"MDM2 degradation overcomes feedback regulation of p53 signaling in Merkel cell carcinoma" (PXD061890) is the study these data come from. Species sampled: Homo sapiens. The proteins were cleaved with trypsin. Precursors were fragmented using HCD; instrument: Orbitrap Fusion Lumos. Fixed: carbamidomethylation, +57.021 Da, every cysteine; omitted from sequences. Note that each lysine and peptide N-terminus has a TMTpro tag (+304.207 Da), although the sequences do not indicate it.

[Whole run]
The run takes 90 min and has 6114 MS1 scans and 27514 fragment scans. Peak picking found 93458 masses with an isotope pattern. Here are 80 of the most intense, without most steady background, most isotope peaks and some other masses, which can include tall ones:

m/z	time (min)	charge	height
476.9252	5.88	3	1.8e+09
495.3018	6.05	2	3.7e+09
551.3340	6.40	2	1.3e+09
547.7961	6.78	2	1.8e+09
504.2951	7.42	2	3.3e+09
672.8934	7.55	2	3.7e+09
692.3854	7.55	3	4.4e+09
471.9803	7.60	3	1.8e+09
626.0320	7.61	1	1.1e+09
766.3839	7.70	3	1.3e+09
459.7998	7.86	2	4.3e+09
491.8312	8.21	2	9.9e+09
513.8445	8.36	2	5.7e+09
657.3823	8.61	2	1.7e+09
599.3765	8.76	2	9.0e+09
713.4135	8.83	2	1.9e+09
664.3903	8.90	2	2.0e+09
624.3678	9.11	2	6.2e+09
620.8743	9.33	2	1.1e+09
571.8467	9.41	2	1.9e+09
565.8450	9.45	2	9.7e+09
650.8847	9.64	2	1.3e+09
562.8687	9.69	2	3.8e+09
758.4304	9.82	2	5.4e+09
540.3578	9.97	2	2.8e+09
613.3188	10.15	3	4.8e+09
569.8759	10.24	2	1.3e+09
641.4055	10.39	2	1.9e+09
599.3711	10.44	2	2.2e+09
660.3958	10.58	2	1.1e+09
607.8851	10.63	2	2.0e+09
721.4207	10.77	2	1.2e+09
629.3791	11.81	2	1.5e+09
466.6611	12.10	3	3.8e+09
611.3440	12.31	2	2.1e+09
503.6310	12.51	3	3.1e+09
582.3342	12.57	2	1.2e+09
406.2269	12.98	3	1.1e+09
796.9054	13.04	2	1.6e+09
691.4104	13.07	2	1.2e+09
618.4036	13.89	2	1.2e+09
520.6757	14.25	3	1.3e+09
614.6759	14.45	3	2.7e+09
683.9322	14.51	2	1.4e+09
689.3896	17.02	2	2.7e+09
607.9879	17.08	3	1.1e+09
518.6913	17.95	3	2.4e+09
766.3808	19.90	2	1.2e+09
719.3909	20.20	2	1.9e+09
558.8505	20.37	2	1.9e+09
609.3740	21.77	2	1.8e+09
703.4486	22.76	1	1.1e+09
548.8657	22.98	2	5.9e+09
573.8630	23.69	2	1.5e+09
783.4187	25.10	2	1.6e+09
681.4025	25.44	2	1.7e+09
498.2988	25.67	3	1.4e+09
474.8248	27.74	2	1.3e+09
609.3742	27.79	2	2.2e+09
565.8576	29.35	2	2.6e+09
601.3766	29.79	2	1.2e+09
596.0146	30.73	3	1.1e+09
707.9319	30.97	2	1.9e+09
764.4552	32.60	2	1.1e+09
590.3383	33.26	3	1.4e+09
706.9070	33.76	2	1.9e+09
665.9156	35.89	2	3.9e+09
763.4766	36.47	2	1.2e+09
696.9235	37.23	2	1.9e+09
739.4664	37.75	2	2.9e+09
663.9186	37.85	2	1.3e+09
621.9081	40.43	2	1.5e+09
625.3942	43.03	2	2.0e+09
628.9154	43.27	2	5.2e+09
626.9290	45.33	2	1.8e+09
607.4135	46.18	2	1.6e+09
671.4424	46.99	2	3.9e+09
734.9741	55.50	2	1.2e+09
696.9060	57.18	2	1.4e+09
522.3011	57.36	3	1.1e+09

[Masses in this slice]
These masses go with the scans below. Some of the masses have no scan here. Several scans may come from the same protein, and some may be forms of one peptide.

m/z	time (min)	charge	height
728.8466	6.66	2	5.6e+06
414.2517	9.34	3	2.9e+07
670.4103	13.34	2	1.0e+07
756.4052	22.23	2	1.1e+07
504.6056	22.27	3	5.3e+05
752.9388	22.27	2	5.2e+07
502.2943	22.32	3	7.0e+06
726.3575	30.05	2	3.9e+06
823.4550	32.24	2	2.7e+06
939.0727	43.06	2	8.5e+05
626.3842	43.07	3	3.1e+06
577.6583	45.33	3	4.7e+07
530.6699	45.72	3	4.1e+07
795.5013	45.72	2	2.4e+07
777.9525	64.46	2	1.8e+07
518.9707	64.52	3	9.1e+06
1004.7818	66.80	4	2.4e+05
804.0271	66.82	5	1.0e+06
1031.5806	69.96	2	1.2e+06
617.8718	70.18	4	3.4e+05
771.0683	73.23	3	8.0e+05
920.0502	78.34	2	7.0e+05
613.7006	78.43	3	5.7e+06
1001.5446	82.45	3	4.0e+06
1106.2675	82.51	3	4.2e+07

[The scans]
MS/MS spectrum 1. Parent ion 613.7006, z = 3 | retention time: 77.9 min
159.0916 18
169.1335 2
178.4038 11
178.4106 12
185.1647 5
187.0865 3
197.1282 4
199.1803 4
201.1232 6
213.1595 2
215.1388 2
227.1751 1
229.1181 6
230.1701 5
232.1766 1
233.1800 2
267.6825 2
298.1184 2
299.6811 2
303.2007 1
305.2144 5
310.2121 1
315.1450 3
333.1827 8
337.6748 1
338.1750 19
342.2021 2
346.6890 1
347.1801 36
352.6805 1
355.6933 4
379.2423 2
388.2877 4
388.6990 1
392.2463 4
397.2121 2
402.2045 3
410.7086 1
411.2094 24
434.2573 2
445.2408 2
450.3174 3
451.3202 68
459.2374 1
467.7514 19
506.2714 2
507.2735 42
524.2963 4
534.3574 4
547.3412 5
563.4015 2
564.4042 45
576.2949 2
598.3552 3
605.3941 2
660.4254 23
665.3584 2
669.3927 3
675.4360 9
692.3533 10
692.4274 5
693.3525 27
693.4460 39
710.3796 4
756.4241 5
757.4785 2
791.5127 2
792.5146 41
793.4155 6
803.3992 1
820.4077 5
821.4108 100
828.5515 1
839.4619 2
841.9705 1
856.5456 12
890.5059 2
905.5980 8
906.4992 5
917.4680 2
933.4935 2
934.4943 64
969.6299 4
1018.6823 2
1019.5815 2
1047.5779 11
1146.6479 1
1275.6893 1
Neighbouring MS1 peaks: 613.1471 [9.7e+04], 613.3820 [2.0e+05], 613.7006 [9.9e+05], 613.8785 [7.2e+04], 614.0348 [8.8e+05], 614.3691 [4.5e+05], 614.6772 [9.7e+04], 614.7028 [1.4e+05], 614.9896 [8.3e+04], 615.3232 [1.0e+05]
Candidate: SDWQLIVELK, near certain
Peak labels:
W immonium 159.0916
IV-CO internal 185.1647
LI-CO internal 199.1803
VE-CO internal 201.1232
IV internal 213.1595
LI internal 227.1751
VE internal 229.1181
cleaved tag 305.2144
WQ internal 315.1450
IVE internal 342.2021
b1+ 392.2463
y1+ 451.3202
b2+ 507.2735
y2+ 564.4042
a3+ 665.3584
y3-H2O+ 675.4360
b3+ 693.3525
y3+ 693.4460
y4+ 792.5146
a4+ 793.4155
b4-H2O+ 803.3992
b4+ 821.4108
y5+ 905.5980
a5+ 906.4992
b5-NH3+ 917.4680
b5+ 934.4943
y6+ 1018.6823
a6+ 1019.5815
b6+ 1047.5779
b7+ 1146.6479
b8+ 1275.6893
Probably co-isolated: ELLPVLISAM[Oxidation]K (3+), giving b2+ 547.3412, y2+ 598.3552, b3+ 660.4254, y3+ 669.3927, y4+ 756.4241, b4+ 757.4785, b5+ 856.5456, b6+ 969.6299

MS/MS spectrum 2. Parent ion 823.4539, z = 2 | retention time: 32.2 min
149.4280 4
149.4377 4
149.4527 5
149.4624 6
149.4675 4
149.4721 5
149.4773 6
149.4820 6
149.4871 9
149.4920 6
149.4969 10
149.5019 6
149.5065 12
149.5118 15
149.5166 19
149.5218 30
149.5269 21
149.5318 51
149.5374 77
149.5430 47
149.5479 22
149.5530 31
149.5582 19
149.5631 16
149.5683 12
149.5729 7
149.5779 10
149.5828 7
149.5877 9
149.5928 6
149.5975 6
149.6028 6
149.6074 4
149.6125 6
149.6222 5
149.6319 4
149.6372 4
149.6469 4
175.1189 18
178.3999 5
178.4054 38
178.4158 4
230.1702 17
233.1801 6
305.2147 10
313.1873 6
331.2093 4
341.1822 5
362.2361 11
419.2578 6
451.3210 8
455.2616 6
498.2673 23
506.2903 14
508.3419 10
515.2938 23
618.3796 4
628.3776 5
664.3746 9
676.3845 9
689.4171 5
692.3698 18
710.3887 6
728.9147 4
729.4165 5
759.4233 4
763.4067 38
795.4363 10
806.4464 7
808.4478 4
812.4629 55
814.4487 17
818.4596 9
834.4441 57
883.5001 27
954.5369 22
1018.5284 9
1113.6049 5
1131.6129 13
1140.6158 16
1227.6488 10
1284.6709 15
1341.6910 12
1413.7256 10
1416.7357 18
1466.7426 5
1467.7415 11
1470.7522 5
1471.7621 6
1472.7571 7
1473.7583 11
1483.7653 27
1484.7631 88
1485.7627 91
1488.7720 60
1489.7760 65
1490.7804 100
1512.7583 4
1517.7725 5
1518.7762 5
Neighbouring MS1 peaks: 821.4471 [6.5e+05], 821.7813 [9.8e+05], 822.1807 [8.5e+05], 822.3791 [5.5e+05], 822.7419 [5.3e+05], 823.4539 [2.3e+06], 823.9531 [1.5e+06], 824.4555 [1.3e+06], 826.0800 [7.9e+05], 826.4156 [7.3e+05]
Candidate: GGSWAAPSLPSGVR, near certain
Peak labels:
y1+ 175.1189
cleaved tag 305.2147
y3+ 331.2093
PSGV internal 341.1822
b1+ 362.2361
b2+ 419.2578
y5-NH3+ 498.2673
b3+ 506.2903
y5+ 515.2938
y6+ 628.3776
a4+ 664.3746
b4+ 692.3698
b5+ 763.4067
y8-NH3+ 795.4363
a6+ 806.4464
y8+ 812.4629
p-H2O++ 814.4487
b6+ 834.4441
y9+ 883.5001
y10+ 954.5369
b8+ 1018.5284
b9-H2O+ 1113.6049
b9+ 1131.6129
y11+ 1140.6158
y12+ 1227.6488
y13+ 1284.6709

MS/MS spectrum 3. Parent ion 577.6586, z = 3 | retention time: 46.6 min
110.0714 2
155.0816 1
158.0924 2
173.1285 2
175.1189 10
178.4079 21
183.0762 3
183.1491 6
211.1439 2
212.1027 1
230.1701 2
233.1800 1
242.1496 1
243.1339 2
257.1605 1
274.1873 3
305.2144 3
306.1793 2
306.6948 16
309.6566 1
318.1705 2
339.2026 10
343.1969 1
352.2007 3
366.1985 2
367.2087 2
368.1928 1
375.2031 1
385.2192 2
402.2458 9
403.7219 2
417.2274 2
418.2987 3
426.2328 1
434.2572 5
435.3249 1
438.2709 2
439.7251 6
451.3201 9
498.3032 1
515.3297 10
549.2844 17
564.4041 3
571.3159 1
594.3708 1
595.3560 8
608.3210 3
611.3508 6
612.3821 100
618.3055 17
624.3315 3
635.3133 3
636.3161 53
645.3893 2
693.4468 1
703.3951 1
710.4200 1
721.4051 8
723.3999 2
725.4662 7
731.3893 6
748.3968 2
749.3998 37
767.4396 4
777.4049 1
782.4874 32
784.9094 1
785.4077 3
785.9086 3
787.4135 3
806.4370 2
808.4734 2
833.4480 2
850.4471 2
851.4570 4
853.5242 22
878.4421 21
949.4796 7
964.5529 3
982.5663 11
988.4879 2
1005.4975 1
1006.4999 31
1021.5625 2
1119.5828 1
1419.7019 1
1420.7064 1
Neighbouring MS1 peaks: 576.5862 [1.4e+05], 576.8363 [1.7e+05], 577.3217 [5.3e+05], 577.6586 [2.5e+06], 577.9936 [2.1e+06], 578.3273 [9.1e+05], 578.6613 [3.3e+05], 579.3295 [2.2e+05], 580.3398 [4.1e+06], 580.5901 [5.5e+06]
Candidate: EDSLEAGLPLQVR, near certain
Peak labels:
y1-NH3+ 158.0924
y1+ 175.1189
LP-CO internal 183.1491
LP internal 211.1439
LQ internal 242.1496
LE internal 243.1339
y2-NH3+ 257.1605
y2+ 274.1873
cleaved tag 305.2144
y5++ 306.6948
PLQ internal 339.2026
y3-NH3+ 385.2192
y3+ 402.2458
b1+ 434.2572
PLQV internal 438.2709
y4-NH3+ 498.3032
y4+ 515.3297
b2+ 549.2844
y5-NH3+ 595.3560
a3+ 608.3210
y5+ 612.3821
b3-H2O+ 618.3055
b3+ 636.3161
a4+ 721.4051
y6+ 725.4662
b4-H2O+ 731.3893
b4+ 749.3998
y7+ 782.4874
a5+ 850.4471
y8+ 853.5242
b5+ 878.4421
b6+ 949.4796
y9-H2O+ 964.5529
y9+ 982.5663
b7-H2O+ 988.4879
b7+ 1006.4999
b8+ 1119.5828

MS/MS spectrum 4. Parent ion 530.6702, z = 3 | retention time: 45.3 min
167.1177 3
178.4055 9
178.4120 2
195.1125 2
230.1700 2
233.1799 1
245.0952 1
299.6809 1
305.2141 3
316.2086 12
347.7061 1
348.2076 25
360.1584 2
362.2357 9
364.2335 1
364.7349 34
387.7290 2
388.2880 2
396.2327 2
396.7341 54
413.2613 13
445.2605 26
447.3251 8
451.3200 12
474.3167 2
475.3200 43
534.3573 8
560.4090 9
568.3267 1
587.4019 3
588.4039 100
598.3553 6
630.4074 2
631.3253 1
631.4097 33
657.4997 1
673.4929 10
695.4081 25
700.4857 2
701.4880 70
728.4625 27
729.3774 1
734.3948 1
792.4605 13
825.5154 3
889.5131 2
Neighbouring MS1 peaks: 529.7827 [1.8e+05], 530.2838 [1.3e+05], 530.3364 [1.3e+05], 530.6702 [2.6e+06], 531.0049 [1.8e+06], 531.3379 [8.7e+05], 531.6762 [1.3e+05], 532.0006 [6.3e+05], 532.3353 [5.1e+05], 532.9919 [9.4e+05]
Candidate: GLLLPPPM[Oxidation]K, near certain
Peak labels:
PP-CO internal 167.1177
PP internal 195.1125
PM[Oxidation] internal 245.0952
y2++ 299.6809
cleaved tag 305.2141
y3-CH4SO++ 316.2086
y3++ 348.2076
b1+ 362.2357
y4-CH4SO++ 364.7349
y4++ 396.7341
y5-CH4SO++ 413.2613
y5++ 445.2605
a2+ 447.3251
y1+ 451.3200
b2+ 475.3200
y2-CH4SO+ 534.3573
a3+ 560.4090
b3+ 588.4039
y2+ 598.3553
y3-CH4SO+ 631.4097
a4+ 673.4929
y3+ 695.4081
b4+ 701.4880
y4-CH4SO+ 728.4625
y4+ 792.4605
y5-CH4SO+ 825.5154
y5+ 889.5131

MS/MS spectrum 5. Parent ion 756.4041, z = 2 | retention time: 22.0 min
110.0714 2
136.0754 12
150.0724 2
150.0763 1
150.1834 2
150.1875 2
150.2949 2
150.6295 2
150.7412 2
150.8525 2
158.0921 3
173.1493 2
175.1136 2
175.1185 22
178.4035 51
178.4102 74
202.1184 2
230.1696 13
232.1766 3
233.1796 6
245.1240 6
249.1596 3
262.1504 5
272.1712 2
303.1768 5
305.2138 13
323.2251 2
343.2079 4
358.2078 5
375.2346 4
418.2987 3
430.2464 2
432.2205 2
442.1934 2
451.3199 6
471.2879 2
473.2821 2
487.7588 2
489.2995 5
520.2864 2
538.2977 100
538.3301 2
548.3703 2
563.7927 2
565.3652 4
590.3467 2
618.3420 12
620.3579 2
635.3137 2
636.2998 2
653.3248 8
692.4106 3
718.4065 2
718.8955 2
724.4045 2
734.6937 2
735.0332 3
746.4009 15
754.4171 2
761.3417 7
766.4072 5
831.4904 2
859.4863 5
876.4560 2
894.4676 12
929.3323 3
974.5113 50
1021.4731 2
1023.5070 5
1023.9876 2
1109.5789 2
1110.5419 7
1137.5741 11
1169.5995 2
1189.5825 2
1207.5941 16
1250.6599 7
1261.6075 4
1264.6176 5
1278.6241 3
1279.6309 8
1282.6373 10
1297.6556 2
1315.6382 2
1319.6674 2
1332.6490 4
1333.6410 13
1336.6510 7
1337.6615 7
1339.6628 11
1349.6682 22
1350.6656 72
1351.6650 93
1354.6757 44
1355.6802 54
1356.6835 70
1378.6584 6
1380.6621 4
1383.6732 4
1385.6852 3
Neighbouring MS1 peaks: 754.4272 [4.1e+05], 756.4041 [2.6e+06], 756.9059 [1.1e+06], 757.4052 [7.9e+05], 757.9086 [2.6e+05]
Candidate: PSEQLDYLSR, near certain
Peak labels:
Y immonium 136.0754
y1-NH3+ 158.0921
y1+ 175.1185
y2-NH3+ 245.1240
y2+ 262.1504
cleaved tag 305.2138
y3-NH3+ 358.2078
y3+ 375.2346
b2-H2O+ 471.2879
b2+ 489.2995
y4-H2O+ 520.2864
y4+ 538.2977
a3+ 590.3467
b3+ 618.3420
y5-H2O+ 635.3137
y5-NH3+ 636.2998
y5+ 653.3248
a4+ 718.4065
b4+ 746.4009
y6+ 766.4072
a5+ 831.4904
b5+ 859.4863
y7-H2O+ 876.4560
y7+ 894.4676
b6+ 974.5113
y8+ 1023.5070
a7+ 1109.5789
y9+ 1110.5419
b7+ 1137.5741
b8+ 1250.6599

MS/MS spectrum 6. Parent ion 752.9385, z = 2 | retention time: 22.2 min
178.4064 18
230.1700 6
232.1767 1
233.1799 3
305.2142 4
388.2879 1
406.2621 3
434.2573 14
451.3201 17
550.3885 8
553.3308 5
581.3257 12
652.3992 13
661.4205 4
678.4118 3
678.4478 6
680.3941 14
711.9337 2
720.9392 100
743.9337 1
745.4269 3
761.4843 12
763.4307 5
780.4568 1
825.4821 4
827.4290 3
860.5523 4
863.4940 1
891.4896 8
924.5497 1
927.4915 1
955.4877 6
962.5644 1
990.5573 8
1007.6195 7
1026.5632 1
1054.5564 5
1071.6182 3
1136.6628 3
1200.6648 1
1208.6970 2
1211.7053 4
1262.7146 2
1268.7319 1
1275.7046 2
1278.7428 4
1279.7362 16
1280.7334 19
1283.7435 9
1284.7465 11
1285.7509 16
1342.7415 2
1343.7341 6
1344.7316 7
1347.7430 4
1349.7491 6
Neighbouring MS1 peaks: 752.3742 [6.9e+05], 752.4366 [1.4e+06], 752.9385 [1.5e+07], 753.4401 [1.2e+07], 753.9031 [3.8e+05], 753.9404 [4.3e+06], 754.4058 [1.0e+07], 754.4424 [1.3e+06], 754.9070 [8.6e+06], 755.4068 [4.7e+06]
Candidate: EFVM[Oxidation]QVK, near certain
Peak labels:
cleaved tag 305.2142
a1+ 406.2621
b1+ 434.2573
y1+ 451.3201
y2+ 550.3885
a2+ 553.3308
b2+ 581.3257
a3+ 652.3992
y3-NH3+ 661.4205
y3+ 678.4478
b3+ 680.3941
p-CH4SO++ 720.9392
p-H2O++ 743.9337
y4-CH4SO+ 761.4843
b4-CH4SO+ 763.4307
y4+ 825.4821
b4+ 827.4290
y5-CH4SO+ 860.5523
b5-CH4SO+ 891.4896
y5+ 924.5497
a5+ 927.4915
b5+ 955.4877
b6-CH4SO+ 990.5573
y6-CH4SO+ 1007.6195
a6+ 1026.5632
b6+ 1054.5564
y6+ 1071.6182

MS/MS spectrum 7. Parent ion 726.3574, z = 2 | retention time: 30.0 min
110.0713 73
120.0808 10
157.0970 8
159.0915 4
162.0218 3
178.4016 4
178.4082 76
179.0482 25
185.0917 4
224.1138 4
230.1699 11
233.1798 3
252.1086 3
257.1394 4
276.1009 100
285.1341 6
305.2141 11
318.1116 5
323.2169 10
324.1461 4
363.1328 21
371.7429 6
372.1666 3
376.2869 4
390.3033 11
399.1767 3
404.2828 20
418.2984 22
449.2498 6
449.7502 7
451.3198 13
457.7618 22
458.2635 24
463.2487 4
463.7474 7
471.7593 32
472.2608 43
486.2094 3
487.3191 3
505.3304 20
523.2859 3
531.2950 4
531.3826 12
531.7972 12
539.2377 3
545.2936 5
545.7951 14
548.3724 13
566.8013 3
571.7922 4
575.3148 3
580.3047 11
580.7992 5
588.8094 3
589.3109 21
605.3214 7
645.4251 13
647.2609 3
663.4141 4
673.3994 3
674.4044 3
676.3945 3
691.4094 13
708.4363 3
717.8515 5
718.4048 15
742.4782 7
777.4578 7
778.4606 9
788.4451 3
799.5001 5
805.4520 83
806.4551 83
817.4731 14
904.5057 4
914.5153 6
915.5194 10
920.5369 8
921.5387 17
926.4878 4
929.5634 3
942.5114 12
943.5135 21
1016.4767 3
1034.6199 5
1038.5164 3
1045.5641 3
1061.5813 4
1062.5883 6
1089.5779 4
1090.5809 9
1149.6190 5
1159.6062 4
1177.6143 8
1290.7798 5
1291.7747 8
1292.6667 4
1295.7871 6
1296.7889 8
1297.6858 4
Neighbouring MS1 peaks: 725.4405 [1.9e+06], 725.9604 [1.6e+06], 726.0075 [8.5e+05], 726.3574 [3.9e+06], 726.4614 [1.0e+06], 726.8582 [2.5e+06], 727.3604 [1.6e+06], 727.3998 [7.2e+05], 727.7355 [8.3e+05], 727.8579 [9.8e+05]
Candidate: VTWNHFSPC, near certain
Peak labels:
H immonium 110.0713
F immonium 120.0808
W immonium 159.0915
y1+ 179.0482
y2+ 276.1009
cleaved tag 305.2141
y3+ 363.1328
HFS internal 372.1666
a1+ 376.2869
NHF internal 399.1767
b1+ 404.2828
b5-NH3++ 463.2487
b5++ 471.7593
NHFS internal 486.2094
b2-H2O+ 487.3191
b2+ 505.3304
TWNH internal 539.2377
b6++ 545.2936
b7++ 588.8094
y5+ 647.2609
a3+ 663.4141
b3-H2O+ 673.3994
b3+ 691.4094
a4+ 777.4578
b4+ 805.4520
b4+ isotope 806.4551
a5+ 914.5153
b5+ 942.5114
a6+ 1061.5813
b6+ 1089.5779

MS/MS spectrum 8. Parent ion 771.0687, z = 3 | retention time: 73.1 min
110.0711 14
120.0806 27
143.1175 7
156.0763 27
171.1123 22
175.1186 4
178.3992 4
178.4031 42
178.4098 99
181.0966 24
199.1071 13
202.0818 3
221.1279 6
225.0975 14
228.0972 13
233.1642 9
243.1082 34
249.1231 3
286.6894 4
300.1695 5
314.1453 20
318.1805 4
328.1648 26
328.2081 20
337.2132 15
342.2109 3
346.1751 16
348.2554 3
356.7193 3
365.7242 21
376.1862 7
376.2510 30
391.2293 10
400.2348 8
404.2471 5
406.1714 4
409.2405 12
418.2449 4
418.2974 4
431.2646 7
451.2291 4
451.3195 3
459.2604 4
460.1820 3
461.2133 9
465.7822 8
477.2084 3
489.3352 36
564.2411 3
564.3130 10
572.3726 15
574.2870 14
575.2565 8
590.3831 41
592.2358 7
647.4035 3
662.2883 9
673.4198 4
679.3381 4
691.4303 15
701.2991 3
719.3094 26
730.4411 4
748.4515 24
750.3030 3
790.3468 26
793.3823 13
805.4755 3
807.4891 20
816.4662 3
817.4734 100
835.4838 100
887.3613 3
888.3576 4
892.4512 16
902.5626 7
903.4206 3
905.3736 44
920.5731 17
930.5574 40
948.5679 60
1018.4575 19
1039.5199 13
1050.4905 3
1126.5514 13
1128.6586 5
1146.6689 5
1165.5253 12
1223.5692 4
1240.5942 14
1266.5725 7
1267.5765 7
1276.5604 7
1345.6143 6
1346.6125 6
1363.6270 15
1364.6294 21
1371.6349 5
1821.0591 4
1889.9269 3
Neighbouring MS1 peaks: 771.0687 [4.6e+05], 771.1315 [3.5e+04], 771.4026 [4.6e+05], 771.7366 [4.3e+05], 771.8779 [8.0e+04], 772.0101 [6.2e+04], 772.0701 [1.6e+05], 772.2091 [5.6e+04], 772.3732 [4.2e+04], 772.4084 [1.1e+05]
Candidate: ALTTGSLPTFIDAGSNFASH, near certain
Peak labels:
H immonium 110.0711
F immonium 120.0806
y1+ 156.0763
PT-CO internal 171.1123
PT-H2O internal 181.0966
PT internal 199.1071
SN internal 202.0818
TF-CO internal 221.1279
y2-H2O+ 225.0975
y2+ 243.1082
TF internal 249.1231
y3+ 314.1453
PTF-H2O internal 328.1648
PTF internal 346.1751
a1+ 348.2554
FID internal 376.1862
b1+ 376.2510
GSNF internal 406.1714
LPTF internal 459.2604
y4+ 461.2133
b2+ 489.3352
b3-H2O+ 572.3726
PTFID internal 574.2870
y5+ 575.2565
b3+ 590.3831
y6+ 662.2883
b4-H2O+ 673.4198
b4+ 691.4303
y7-H2O+ 701.2991
y7+ 719.3094
b5-H2O+ 730.4411
b5+ 748.4515
y8+ 790.3468
a6+ 807.4891
b6-H2O+ 817.4734
b6+ 835.4838
y9-H2O+ 887.3613
y18-NH3++ 903.4206
y9+ 905.3736
a7+ 920.5731
b7-H2O+ 930.5574
b7+ 948.5679
y10+ 1018.4575
b9-H2O+ 1128.6586
b9+ 1146.6689
y11+ 1165.5253
y12+ 1266.5725
y12+ isotope 1267.5765
y13-H2O+ 1345.6143
y13-H2O+ isotope 1346.6125
y13+ 1363.6270
y13+ isotope 1364.6294

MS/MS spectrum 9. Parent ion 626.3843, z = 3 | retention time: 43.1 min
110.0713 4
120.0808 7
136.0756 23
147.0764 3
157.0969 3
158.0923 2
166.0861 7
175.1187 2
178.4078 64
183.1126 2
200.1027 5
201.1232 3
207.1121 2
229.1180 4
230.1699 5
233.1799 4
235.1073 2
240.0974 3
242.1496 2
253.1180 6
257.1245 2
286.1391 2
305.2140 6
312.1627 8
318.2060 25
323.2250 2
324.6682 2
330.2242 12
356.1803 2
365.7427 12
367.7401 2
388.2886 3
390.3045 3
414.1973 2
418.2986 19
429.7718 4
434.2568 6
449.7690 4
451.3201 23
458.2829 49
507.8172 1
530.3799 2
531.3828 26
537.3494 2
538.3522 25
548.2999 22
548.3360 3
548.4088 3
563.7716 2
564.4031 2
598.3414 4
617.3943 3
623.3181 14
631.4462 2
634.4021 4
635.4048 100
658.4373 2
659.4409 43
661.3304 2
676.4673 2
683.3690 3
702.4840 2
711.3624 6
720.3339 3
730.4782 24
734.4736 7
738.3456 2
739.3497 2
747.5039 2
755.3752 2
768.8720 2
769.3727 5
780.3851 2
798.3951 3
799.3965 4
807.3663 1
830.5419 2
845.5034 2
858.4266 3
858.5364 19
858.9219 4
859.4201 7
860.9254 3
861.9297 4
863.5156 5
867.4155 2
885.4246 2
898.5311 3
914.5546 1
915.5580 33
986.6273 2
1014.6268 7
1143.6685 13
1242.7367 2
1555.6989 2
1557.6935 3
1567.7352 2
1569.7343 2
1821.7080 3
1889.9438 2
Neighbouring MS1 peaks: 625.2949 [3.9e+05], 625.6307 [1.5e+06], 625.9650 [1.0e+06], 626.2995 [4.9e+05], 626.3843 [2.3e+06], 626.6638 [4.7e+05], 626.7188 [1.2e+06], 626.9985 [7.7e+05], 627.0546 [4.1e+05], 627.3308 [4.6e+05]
Candidate: LLQAQGVEVPSK, near certain
Peak labels:
GV internal 157.0969
QA internal 200.1027
VE-CO internal 201.1232
VE internal 229.1180
LQ internal 242.1496
AQG internal 257.1245
GVE internal 286.1391
cleaved tag 305.2140
y3++ 318.2060
y4++ 367.7401
a1+ 390.3045
QGVE internal 414.1973
b1+ 418.2986
y1+ 451.3201
b2+ 531.3828
y2+ 538.3522
y3-H2O+ 617.3943
a3+ 631.4462
y3+ 635.4048
b3+ 659.4409
a4+ 702.4840
b4+ 730.4782
y4+ 734.4736
a5+ 830.5419
y5-H2O+ 845.5034
b5+ 858.5364
y5+ 863.5156
b6-NH3+ 898.5311
b6+ 915.5580
a7+ 986.6273
b7+ 1014.6268
b8+ 1143.6685
b9+ 1242.7367

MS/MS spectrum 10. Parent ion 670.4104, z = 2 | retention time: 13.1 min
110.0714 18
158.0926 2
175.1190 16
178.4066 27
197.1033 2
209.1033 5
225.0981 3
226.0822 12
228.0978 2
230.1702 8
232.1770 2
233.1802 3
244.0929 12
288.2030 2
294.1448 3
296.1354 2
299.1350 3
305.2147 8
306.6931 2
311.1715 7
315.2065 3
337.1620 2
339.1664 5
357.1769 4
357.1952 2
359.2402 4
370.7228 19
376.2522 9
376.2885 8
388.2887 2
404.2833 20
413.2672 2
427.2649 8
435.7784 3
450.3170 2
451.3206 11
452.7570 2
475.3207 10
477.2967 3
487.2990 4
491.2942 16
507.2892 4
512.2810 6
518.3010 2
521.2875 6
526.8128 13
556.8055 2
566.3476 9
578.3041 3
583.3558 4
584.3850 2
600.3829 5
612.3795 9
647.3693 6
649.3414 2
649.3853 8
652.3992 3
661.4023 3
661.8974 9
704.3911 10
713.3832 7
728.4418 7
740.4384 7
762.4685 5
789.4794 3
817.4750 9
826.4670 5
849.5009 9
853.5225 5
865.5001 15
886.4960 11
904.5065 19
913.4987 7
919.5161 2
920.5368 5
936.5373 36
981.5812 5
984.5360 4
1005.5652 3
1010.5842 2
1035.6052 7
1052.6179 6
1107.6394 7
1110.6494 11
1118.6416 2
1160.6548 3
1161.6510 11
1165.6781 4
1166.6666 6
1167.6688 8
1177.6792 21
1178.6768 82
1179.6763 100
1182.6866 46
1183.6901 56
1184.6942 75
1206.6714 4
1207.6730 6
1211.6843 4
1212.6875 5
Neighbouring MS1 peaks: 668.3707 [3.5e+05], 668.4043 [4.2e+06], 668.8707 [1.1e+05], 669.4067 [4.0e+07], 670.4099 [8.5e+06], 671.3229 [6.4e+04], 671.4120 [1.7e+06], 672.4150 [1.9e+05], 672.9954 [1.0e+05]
Candidate: VAHQLQALR, near certain
Peak labels:
H immonium 110.0714
y1-NH3+ 158.0926
y1+ 175.1190
y2+ 288.2030
cleaved tag 305.2147
AHQ internal 337.1620
y3+ 359.2402
b4++ 370.7228
a1+ 376.2885
b1+ 404.2833
b5++ 427.2649
b2+ 475.3207
y4+ 487.2990
b6++ 491.2942
b7-NH3++ 518.3010
b7++ 526.8128
b8++ 583.3558
a3+ 584.3850
y5+ 600.3829
b3+ 612.3795
p-H2O++ 661.4023
p-NH3++ 661.8974
y6+ 728.4418
b4+ 740.4384
b5+ 853.5225
y7+ 865.5001
y8-NH3+ 919.5161
y8+ 936.5373
b6+ 981.5812
b7+ 1052.6179

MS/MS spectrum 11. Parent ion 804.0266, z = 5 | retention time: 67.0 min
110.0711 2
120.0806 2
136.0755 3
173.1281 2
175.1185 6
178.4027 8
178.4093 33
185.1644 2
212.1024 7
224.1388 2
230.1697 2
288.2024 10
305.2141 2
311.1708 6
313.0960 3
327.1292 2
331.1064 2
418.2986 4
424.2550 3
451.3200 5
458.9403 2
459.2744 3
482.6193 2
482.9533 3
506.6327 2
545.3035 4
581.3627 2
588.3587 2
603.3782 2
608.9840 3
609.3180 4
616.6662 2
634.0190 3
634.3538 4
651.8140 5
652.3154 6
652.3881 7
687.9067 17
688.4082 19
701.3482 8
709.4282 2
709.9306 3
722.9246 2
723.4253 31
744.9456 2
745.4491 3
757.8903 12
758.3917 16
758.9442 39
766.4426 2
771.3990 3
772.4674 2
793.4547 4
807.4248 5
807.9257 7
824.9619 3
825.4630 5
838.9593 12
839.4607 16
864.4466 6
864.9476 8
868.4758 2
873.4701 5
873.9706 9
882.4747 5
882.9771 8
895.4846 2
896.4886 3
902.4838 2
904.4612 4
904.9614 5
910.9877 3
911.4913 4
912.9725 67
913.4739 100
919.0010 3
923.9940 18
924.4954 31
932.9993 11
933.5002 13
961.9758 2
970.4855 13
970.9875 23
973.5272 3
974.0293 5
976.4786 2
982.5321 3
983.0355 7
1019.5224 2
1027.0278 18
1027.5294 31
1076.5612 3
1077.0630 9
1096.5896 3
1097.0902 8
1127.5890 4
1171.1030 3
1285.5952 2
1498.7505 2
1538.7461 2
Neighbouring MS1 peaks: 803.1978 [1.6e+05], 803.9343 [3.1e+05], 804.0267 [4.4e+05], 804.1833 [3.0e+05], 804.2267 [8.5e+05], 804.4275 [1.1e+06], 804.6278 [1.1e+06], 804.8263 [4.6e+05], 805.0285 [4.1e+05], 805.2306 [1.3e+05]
Candidate: LYLVRPEQAAACSTVLDPNVLVTCNRPEQEIR, near certain
Peak labels:
Y immonium 136.0755
y1+ 175.1185
PN internal 212.1024
y2+ 288.2024
cleaved tag 305.2141
PNV internal 311.1708
DPN internal 327.1292
b1+ 418.2986
PNVL internal 424.2550
y4+ 545.3035
b2+ 581.3627
b7++ 588.3587
y15+++ 608.9840
y15+++ isotope 609.3180
y10++ 651.8140
y10++ isotope 652.3154
b8++ 652.3881
b9++ 687.9067
b9++ isotope 688.4082
y11++ 701.3482
b10++ 723.4253
y12++ 757.8903
y12++ isotope 758.3917
b11++ 758.9442
y6+ 771.3990
y13++ 807.4248
y13++ isotope 807.9257
b12++ 838.9593
b12++ isotope 839.4607
y14++ 864.4466
y14++ isotope 864.9476
b13-H2O++ 873.4701
b13-H2O++ isotope 873.9706
b13++ 882.4747
b13++ isotope 882.9771
y15-NH3++ 904.4612
y15-NH3++ isotope 904.9614
y15++ 912.9725
y15++ isotope 913.4739
b14-H2O++ 923.9940
b14-H2O++ isotope 924.4954
b14++ 932.9993
b14++ isotope 933.5002
y16-NH3++ 961.9758
y16++ 970.4855
y16++ isotope 970.9875
b15-H2O++ 973.5272
b15-H2O++ isotope 974.0293
b15++ 982.5321
b15++ isotope 983.0355
y17++ 1027.0278
y17++ isotope 1027.5294
y18++ 1076.5612
b17++ 1096.5896
b17++ isotope 1097.0902
y10-NH3+ 1285.5952

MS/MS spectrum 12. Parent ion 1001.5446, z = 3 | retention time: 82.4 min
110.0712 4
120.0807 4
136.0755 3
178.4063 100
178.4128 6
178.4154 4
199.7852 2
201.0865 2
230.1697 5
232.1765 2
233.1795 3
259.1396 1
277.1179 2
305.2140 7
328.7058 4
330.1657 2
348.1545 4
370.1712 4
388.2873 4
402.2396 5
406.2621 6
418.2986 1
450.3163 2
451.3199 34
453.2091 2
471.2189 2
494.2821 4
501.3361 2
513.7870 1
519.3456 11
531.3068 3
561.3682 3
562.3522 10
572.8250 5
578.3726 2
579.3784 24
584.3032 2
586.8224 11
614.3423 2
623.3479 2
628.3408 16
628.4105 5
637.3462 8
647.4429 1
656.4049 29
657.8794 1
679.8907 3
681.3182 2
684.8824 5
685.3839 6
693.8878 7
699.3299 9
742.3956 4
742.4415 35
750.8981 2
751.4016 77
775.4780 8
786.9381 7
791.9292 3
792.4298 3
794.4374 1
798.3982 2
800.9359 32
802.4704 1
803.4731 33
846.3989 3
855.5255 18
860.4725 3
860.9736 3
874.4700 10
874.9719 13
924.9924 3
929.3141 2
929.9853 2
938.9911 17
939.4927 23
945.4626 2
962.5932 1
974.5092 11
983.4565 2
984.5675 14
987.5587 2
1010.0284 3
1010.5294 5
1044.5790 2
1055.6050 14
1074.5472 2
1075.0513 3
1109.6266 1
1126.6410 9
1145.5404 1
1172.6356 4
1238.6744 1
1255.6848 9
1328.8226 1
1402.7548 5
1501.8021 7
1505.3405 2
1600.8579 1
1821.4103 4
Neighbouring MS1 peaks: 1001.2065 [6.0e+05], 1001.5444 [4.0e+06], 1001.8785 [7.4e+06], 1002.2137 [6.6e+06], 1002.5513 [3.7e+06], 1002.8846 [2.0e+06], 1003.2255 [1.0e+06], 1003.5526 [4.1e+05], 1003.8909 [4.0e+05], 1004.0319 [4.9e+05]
Candidate: TIHFPSGQTLDVFEAAELYQK, near certain
Peak labels:
H immonium 110.0712
F immonium 120.0807
Y immonium 136.0755
EA internal 201.0865
FE internal 277.1179
cleaved tag 305.2140
b3++ 328.7058
TLD internal 330.1657
FEA internal 348.1545
PSGQ internal 370.1712
b4++ 402.2396
b1+ 406.2621
y1+ 451.3199
PSGQT internal 471.2189
b6++ 494.2821
b2-H2O+ 501.3361
b7-H2O++ 513.7870
b2+ 519.3456
y2-H2O+ 561.3682
y2-NH3+ 562.3522
y2+ 579.3784
PSGQTL internal 584.3032
b8++ 586.8224
y8++ 628.3408
a3+ 628.4105
b9++ 637.3462
b3+ 656.4049
b10-H2O++ 684.8824
b10-H2O++ isotope 685.3839
b10++ 693.8878
b11-H2O++ 742.3956
y3+ 742.4415
b11++ 751.4016
a4+ 775.4780
b12-H2O++ 791.9292
b12-NH3++ 792.4298
b12++ 800.9359
b4+ 803.4731
y4+ 855.5255
b13++ 874.4700
b13++ isotope 874.9719
b14-H2O++ 929.9853
b14++ 938.9911
b14++ isotope 939.4927
b15++ 974.5092
y5+ 984.5675
b6+ 987.5587
b16++ 1010.0284
b16++ isotope 1010.5294
b7+ 1044.5790
y6+ 1055.6050
b17++ 1074.5472
b17++ isotope 1075.0513
y7+ 1126.6410
b8+ 1172.6356
y8+ 1255.6848
y9+ 1402.7548
b11+ 1501.8021
b12+ 1600.8579

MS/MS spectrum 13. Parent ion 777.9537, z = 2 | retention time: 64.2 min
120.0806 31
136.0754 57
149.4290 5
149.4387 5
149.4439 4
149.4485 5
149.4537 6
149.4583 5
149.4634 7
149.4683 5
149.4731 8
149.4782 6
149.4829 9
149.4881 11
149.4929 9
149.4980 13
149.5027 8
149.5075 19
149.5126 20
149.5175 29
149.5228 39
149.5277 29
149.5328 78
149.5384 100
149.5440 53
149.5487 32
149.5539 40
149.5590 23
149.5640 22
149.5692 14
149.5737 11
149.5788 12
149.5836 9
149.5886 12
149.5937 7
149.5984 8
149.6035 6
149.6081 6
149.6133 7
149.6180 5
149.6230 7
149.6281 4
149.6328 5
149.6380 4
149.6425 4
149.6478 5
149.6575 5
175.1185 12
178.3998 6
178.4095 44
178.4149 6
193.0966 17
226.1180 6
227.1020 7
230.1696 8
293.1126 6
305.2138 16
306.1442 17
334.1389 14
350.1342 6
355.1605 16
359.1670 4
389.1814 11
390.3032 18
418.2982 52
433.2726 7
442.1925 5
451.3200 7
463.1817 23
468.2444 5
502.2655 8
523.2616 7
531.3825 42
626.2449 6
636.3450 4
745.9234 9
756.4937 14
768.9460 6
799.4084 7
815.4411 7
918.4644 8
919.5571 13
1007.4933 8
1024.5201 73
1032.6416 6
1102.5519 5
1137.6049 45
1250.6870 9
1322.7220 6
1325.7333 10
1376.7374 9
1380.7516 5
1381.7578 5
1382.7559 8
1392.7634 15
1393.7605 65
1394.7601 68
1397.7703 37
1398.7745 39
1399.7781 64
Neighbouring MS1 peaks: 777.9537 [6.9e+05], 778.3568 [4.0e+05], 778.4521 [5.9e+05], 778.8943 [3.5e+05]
Candidate: ILPQYIFNSR, near certain
Peak labels:
F immonium 120.0806
Y immonium 136.0754
y1+ 175.1185
cleaved tag 305.2138
y3-NH3+ 359.1670
PQY internal 389.1814
a1+ 390.3032
b1+ 418.2982
LPQY internal 502.2655
y4+ 523.2616
b2+ 531.3825
y5+ 636.3450
b4+ 756.4937
p-H2O++ 768.9460
y6+ 799.4084
b5+ 919.5571
y8-NH3+ 1007.4933
y8+ 1024.5201
b6+ 1032.6416
y9+ 1137.6049

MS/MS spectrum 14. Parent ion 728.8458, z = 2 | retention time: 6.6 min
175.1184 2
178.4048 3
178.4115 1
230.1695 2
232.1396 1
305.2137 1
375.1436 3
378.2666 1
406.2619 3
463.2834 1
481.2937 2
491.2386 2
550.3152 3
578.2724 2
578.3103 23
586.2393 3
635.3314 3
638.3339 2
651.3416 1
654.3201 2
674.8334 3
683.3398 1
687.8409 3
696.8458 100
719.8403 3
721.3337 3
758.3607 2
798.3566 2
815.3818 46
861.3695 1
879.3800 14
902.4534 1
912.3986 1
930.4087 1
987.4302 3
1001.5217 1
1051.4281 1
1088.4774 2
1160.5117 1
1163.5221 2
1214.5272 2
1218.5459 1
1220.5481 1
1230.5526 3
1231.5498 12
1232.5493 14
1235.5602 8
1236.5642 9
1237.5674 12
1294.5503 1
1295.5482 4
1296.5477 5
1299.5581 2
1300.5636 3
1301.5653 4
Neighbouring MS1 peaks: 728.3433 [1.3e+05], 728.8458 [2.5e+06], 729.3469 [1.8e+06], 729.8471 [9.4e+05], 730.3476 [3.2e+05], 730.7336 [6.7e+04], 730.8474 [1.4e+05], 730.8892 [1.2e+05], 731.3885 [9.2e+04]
Candidate: TGN[Deamidated]GPM[Oxidation]SVCGR, near certain
Peak labels:
y1+ 175.1184
y2+ 232.1396
cleaved tag 305.2137
y3-NH3+ 375.1436
a1+ 378.2666
b1+ 406.2619
b2+ 463.2834
y4+ 491.2386
a3+ 550.3152
y5+ 578.2724
b3+ 578.3103
b4+ 635.3314
p-CH4SO++ 696.8458
p-H2O++ 719.8403
y7-CH4SO+ 758.3607
y8-CH4SO+ 815.3818
y8-H2O+ 861.3695
y8+ 879.3800
b7-CH4SO+ 902.4534
y9-CH4SO+ 930.4087
y10-CH4SO+ 987.4302
b8-CH4SO+ 1001.5217
y10+ 1051.4281

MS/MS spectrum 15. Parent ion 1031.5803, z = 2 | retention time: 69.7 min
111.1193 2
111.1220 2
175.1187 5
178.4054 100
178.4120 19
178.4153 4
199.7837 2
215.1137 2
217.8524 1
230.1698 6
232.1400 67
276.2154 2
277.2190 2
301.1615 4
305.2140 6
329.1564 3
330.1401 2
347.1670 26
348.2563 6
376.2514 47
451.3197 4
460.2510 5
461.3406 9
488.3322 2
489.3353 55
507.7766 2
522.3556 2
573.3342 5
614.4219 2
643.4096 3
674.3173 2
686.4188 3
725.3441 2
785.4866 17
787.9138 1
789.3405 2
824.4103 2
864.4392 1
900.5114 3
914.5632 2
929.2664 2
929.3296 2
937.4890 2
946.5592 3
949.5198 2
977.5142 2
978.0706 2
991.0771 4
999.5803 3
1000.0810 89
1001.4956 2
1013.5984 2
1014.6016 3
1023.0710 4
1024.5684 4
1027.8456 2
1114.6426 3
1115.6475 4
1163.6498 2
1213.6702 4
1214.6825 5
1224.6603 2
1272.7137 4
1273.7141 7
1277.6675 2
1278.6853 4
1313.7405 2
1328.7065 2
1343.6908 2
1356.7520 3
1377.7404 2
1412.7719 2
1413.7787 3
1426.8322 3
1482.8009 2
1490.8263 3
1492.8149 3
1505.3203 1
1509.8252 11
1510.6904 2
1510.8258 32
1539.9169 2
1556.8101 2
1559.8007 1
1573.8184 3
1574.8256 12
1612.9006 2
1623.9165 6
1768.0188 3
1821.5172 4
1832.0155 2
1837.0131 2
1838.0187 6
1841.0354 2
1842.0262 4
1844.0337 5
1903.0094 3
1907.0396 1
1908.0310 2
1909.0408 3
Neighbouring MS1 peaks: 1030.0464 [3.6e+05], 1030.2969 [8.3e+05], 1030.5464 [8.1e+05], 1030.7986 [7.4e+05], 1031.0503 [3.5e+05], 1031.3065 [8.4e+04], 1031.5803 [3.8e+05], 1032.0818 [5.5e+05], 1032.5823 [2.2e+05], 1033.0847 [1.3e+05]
Candidate: ALPGM[Oxidation]GTTIDVILIN[Deamidated]GR, near certain
Peak labels:
y1+ 175.1187
y2-NH3+ 215.1137
y2+ 232.1400
cleaved tag 305.2140
y3-H2O+ 329.1564
y3-NH3+ 330.1401
y3+ 347.1670
a1+ 348.2563
b1+ 376.2514
y4+ 460.2510
a2+ 461.3406
b2+ 489.3353
y5+ 573.3342
b4+ 643.4096
y6+ 686.4188
y7+ 785.4866
y8+ 900.5114
p-CH4SO++ 999.5803
y9+ 1013.5984
p-NH3++ 1023.0710
y10+ 1114.6426
y10+ isotope 1115.6475
b10-CH4SO+ 1213.6702
b10-CH4SO+ isotope 1214.6825
y12+ 1272.7137
b10+ 1277.6675
y14-CH4SO+ 1412.7719
y15-CH4SO+ 1509.8252
y15-NH3+ 1556.8101
y15+ 1573.8184

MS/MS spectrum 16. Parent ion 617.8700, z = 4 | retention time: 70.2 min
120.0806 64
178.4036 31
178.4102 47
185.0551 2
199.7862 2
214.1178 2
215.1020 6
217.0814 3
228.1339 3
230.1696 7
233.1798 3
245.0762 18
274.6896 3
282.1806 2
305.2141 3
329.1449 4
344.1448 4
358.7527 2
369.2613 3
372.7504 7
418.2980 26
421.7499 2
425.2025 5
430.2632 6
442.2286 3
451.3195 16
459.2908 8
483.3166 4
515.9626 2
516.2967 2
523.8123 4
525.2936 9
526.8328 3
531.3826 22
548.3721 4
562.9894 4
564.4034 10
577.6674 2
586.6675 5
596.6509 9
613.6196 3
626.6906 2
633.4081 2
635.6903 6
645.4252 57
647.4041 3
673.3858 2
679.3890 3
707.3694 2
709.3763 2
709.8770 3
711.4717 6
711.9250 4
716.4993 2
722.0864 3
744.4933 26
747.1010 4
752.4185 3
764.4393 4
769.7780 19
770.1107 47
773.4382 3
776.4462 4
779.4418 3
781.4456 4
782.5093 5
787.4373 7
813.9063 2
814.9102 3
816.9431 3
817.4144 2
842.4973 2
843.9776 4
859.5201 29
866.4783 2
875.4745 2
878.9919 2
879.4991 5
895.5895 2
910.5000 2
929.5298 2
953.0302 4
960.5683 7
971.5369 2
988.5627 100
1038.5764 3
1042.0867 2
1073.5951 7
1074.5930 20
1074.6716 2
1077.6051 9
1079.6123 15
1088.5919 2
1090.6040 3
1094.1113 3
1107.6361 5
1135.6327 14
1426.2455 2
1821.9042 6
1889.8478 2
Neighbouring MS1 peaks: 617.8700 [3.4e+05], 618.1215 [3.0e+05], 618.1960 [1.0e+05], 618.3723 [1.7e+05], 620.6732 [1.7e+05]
Candidate: KVESLQEEIAFLK, carrying a sodium ion in place of a proton (+21.982 Da) at an undetermined site, likely
Peak labels:
F immonium 120.0806
cleaved tag 305.2141
b1++ 369.2613
y1+ 451.3195
b3++ 483.3166
y6++ 523.8123
b4++ 526.8328
y2+ 564.4034
b6++ 647.4041
y3+ 711.4717
b7++ 711.9250
y10++ 752.4185
y4+ 782.5093
b8++ 787.4373
y11++ 816.9431
b9++ 843.9776
y12++ 866.4783
b10++ 879.4991
y5+ 895.5895
b11++ 953.0302

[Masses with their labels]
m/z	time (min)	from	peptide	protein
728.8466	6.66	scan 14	TGN[Deamidated]GPM[Oxidation]SVCGR	STAU1
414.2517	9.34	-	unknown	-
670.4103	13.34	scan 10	VAHQLQALR	CHGA
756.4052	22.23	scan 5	PSEQLDYLSR	STAU1
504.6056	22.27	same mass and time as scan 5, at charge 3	PSEQLDYLSR	STAU1
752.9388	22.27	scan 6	EFVM[Oxidation]QVK	STAU1 (or a close relative)
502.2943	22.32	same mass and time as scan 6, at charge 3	EFVM[Oxidation]QVK	STAU1 (or a close relative)
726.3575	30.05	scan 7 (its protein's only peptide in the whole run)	VTWNHFSPC	PWP1 (rests on one peptide)
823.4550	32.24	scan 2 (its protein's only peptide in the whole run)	GGSWAAPSLPSGVR	PWWP3A (rests on one peptide)
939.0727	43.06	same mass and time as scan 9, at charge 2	LLQAQGVEVPSK	EIF5B
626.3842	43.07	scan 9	LLQAQGVEVPSK	EIF5B
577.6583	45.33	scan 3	EDSLEAGLPLQVR	CHGA
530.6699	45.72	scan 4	GLLLPPPM[Oxidation]K	EIF5B
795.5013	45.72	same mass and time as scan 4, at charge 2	GLLLPPPM[Oxidation]K	EIF5B
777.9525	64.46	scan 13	ILPQYIFNSR	EIF5B
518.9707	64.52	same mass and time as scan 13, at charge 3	ILPQYIFNSR	EIF5B
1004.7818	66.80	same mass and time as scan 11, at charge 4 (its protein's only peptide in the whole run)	LYLVRPEQAAACSTVLDPNVLVTCNRPEQEIR	EFNB1 (rests on one peptide)
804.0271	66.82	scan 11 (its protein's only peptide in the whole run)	LYLVRPEQAAACSTVLDPNVLVTCNRPEQEIR	EFNB1 (rests on one peptide)
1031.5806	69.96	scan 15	ALPGM[Oxidation]GTTIDVILIN[Deamidated]GR	EIF5B
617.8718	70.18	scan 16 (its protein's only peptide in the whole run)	KVESLQEEIAFLK with a sodium ion in place of a proton (+21.982 Da); the site is not settled (uncertain)	VIM, if the peptide is right (rests on one peptide)
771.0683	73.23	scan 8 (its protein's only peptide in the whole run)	ALTTGSLPTFIDAGSNFASH	PIGO (rests on one peptide)
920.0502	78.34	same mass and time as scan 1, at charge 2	SDWQLIVELK	EIF5B
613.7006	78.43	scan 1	SDWQLIVELK	EIF5B
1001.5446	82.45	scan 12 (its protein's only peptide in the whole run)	TIHFPSGQTLDVFEAAELYQK	IREB2 (rests on one peptide)
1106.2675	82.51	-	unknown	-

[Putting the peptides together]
- Scans 1, 4, 9, 13 and 15: 5 peptides of Eukaryotic translation initiation factor 5B (EIF5B, O60841). These scans cover residues 425-436, 865-881, 903-911, 1096-1105 and 1205-1214 of its 1220 residues.
- Scans 3 and 10: 2 peptides of Chromogranin-A (CHGA, P10645). These scans cover residues 400-412 and 447-455 of its 457 residues.
- Scans 5, 6 and 14: 3 peptides of Double-stranded RNA-binding protein Staufen homolog 1 (STAU1, O95793). These scans cover residues 318-324, 489-498 and 566-576 of its 577 residues. 1 of the peptides could also come from a close relative.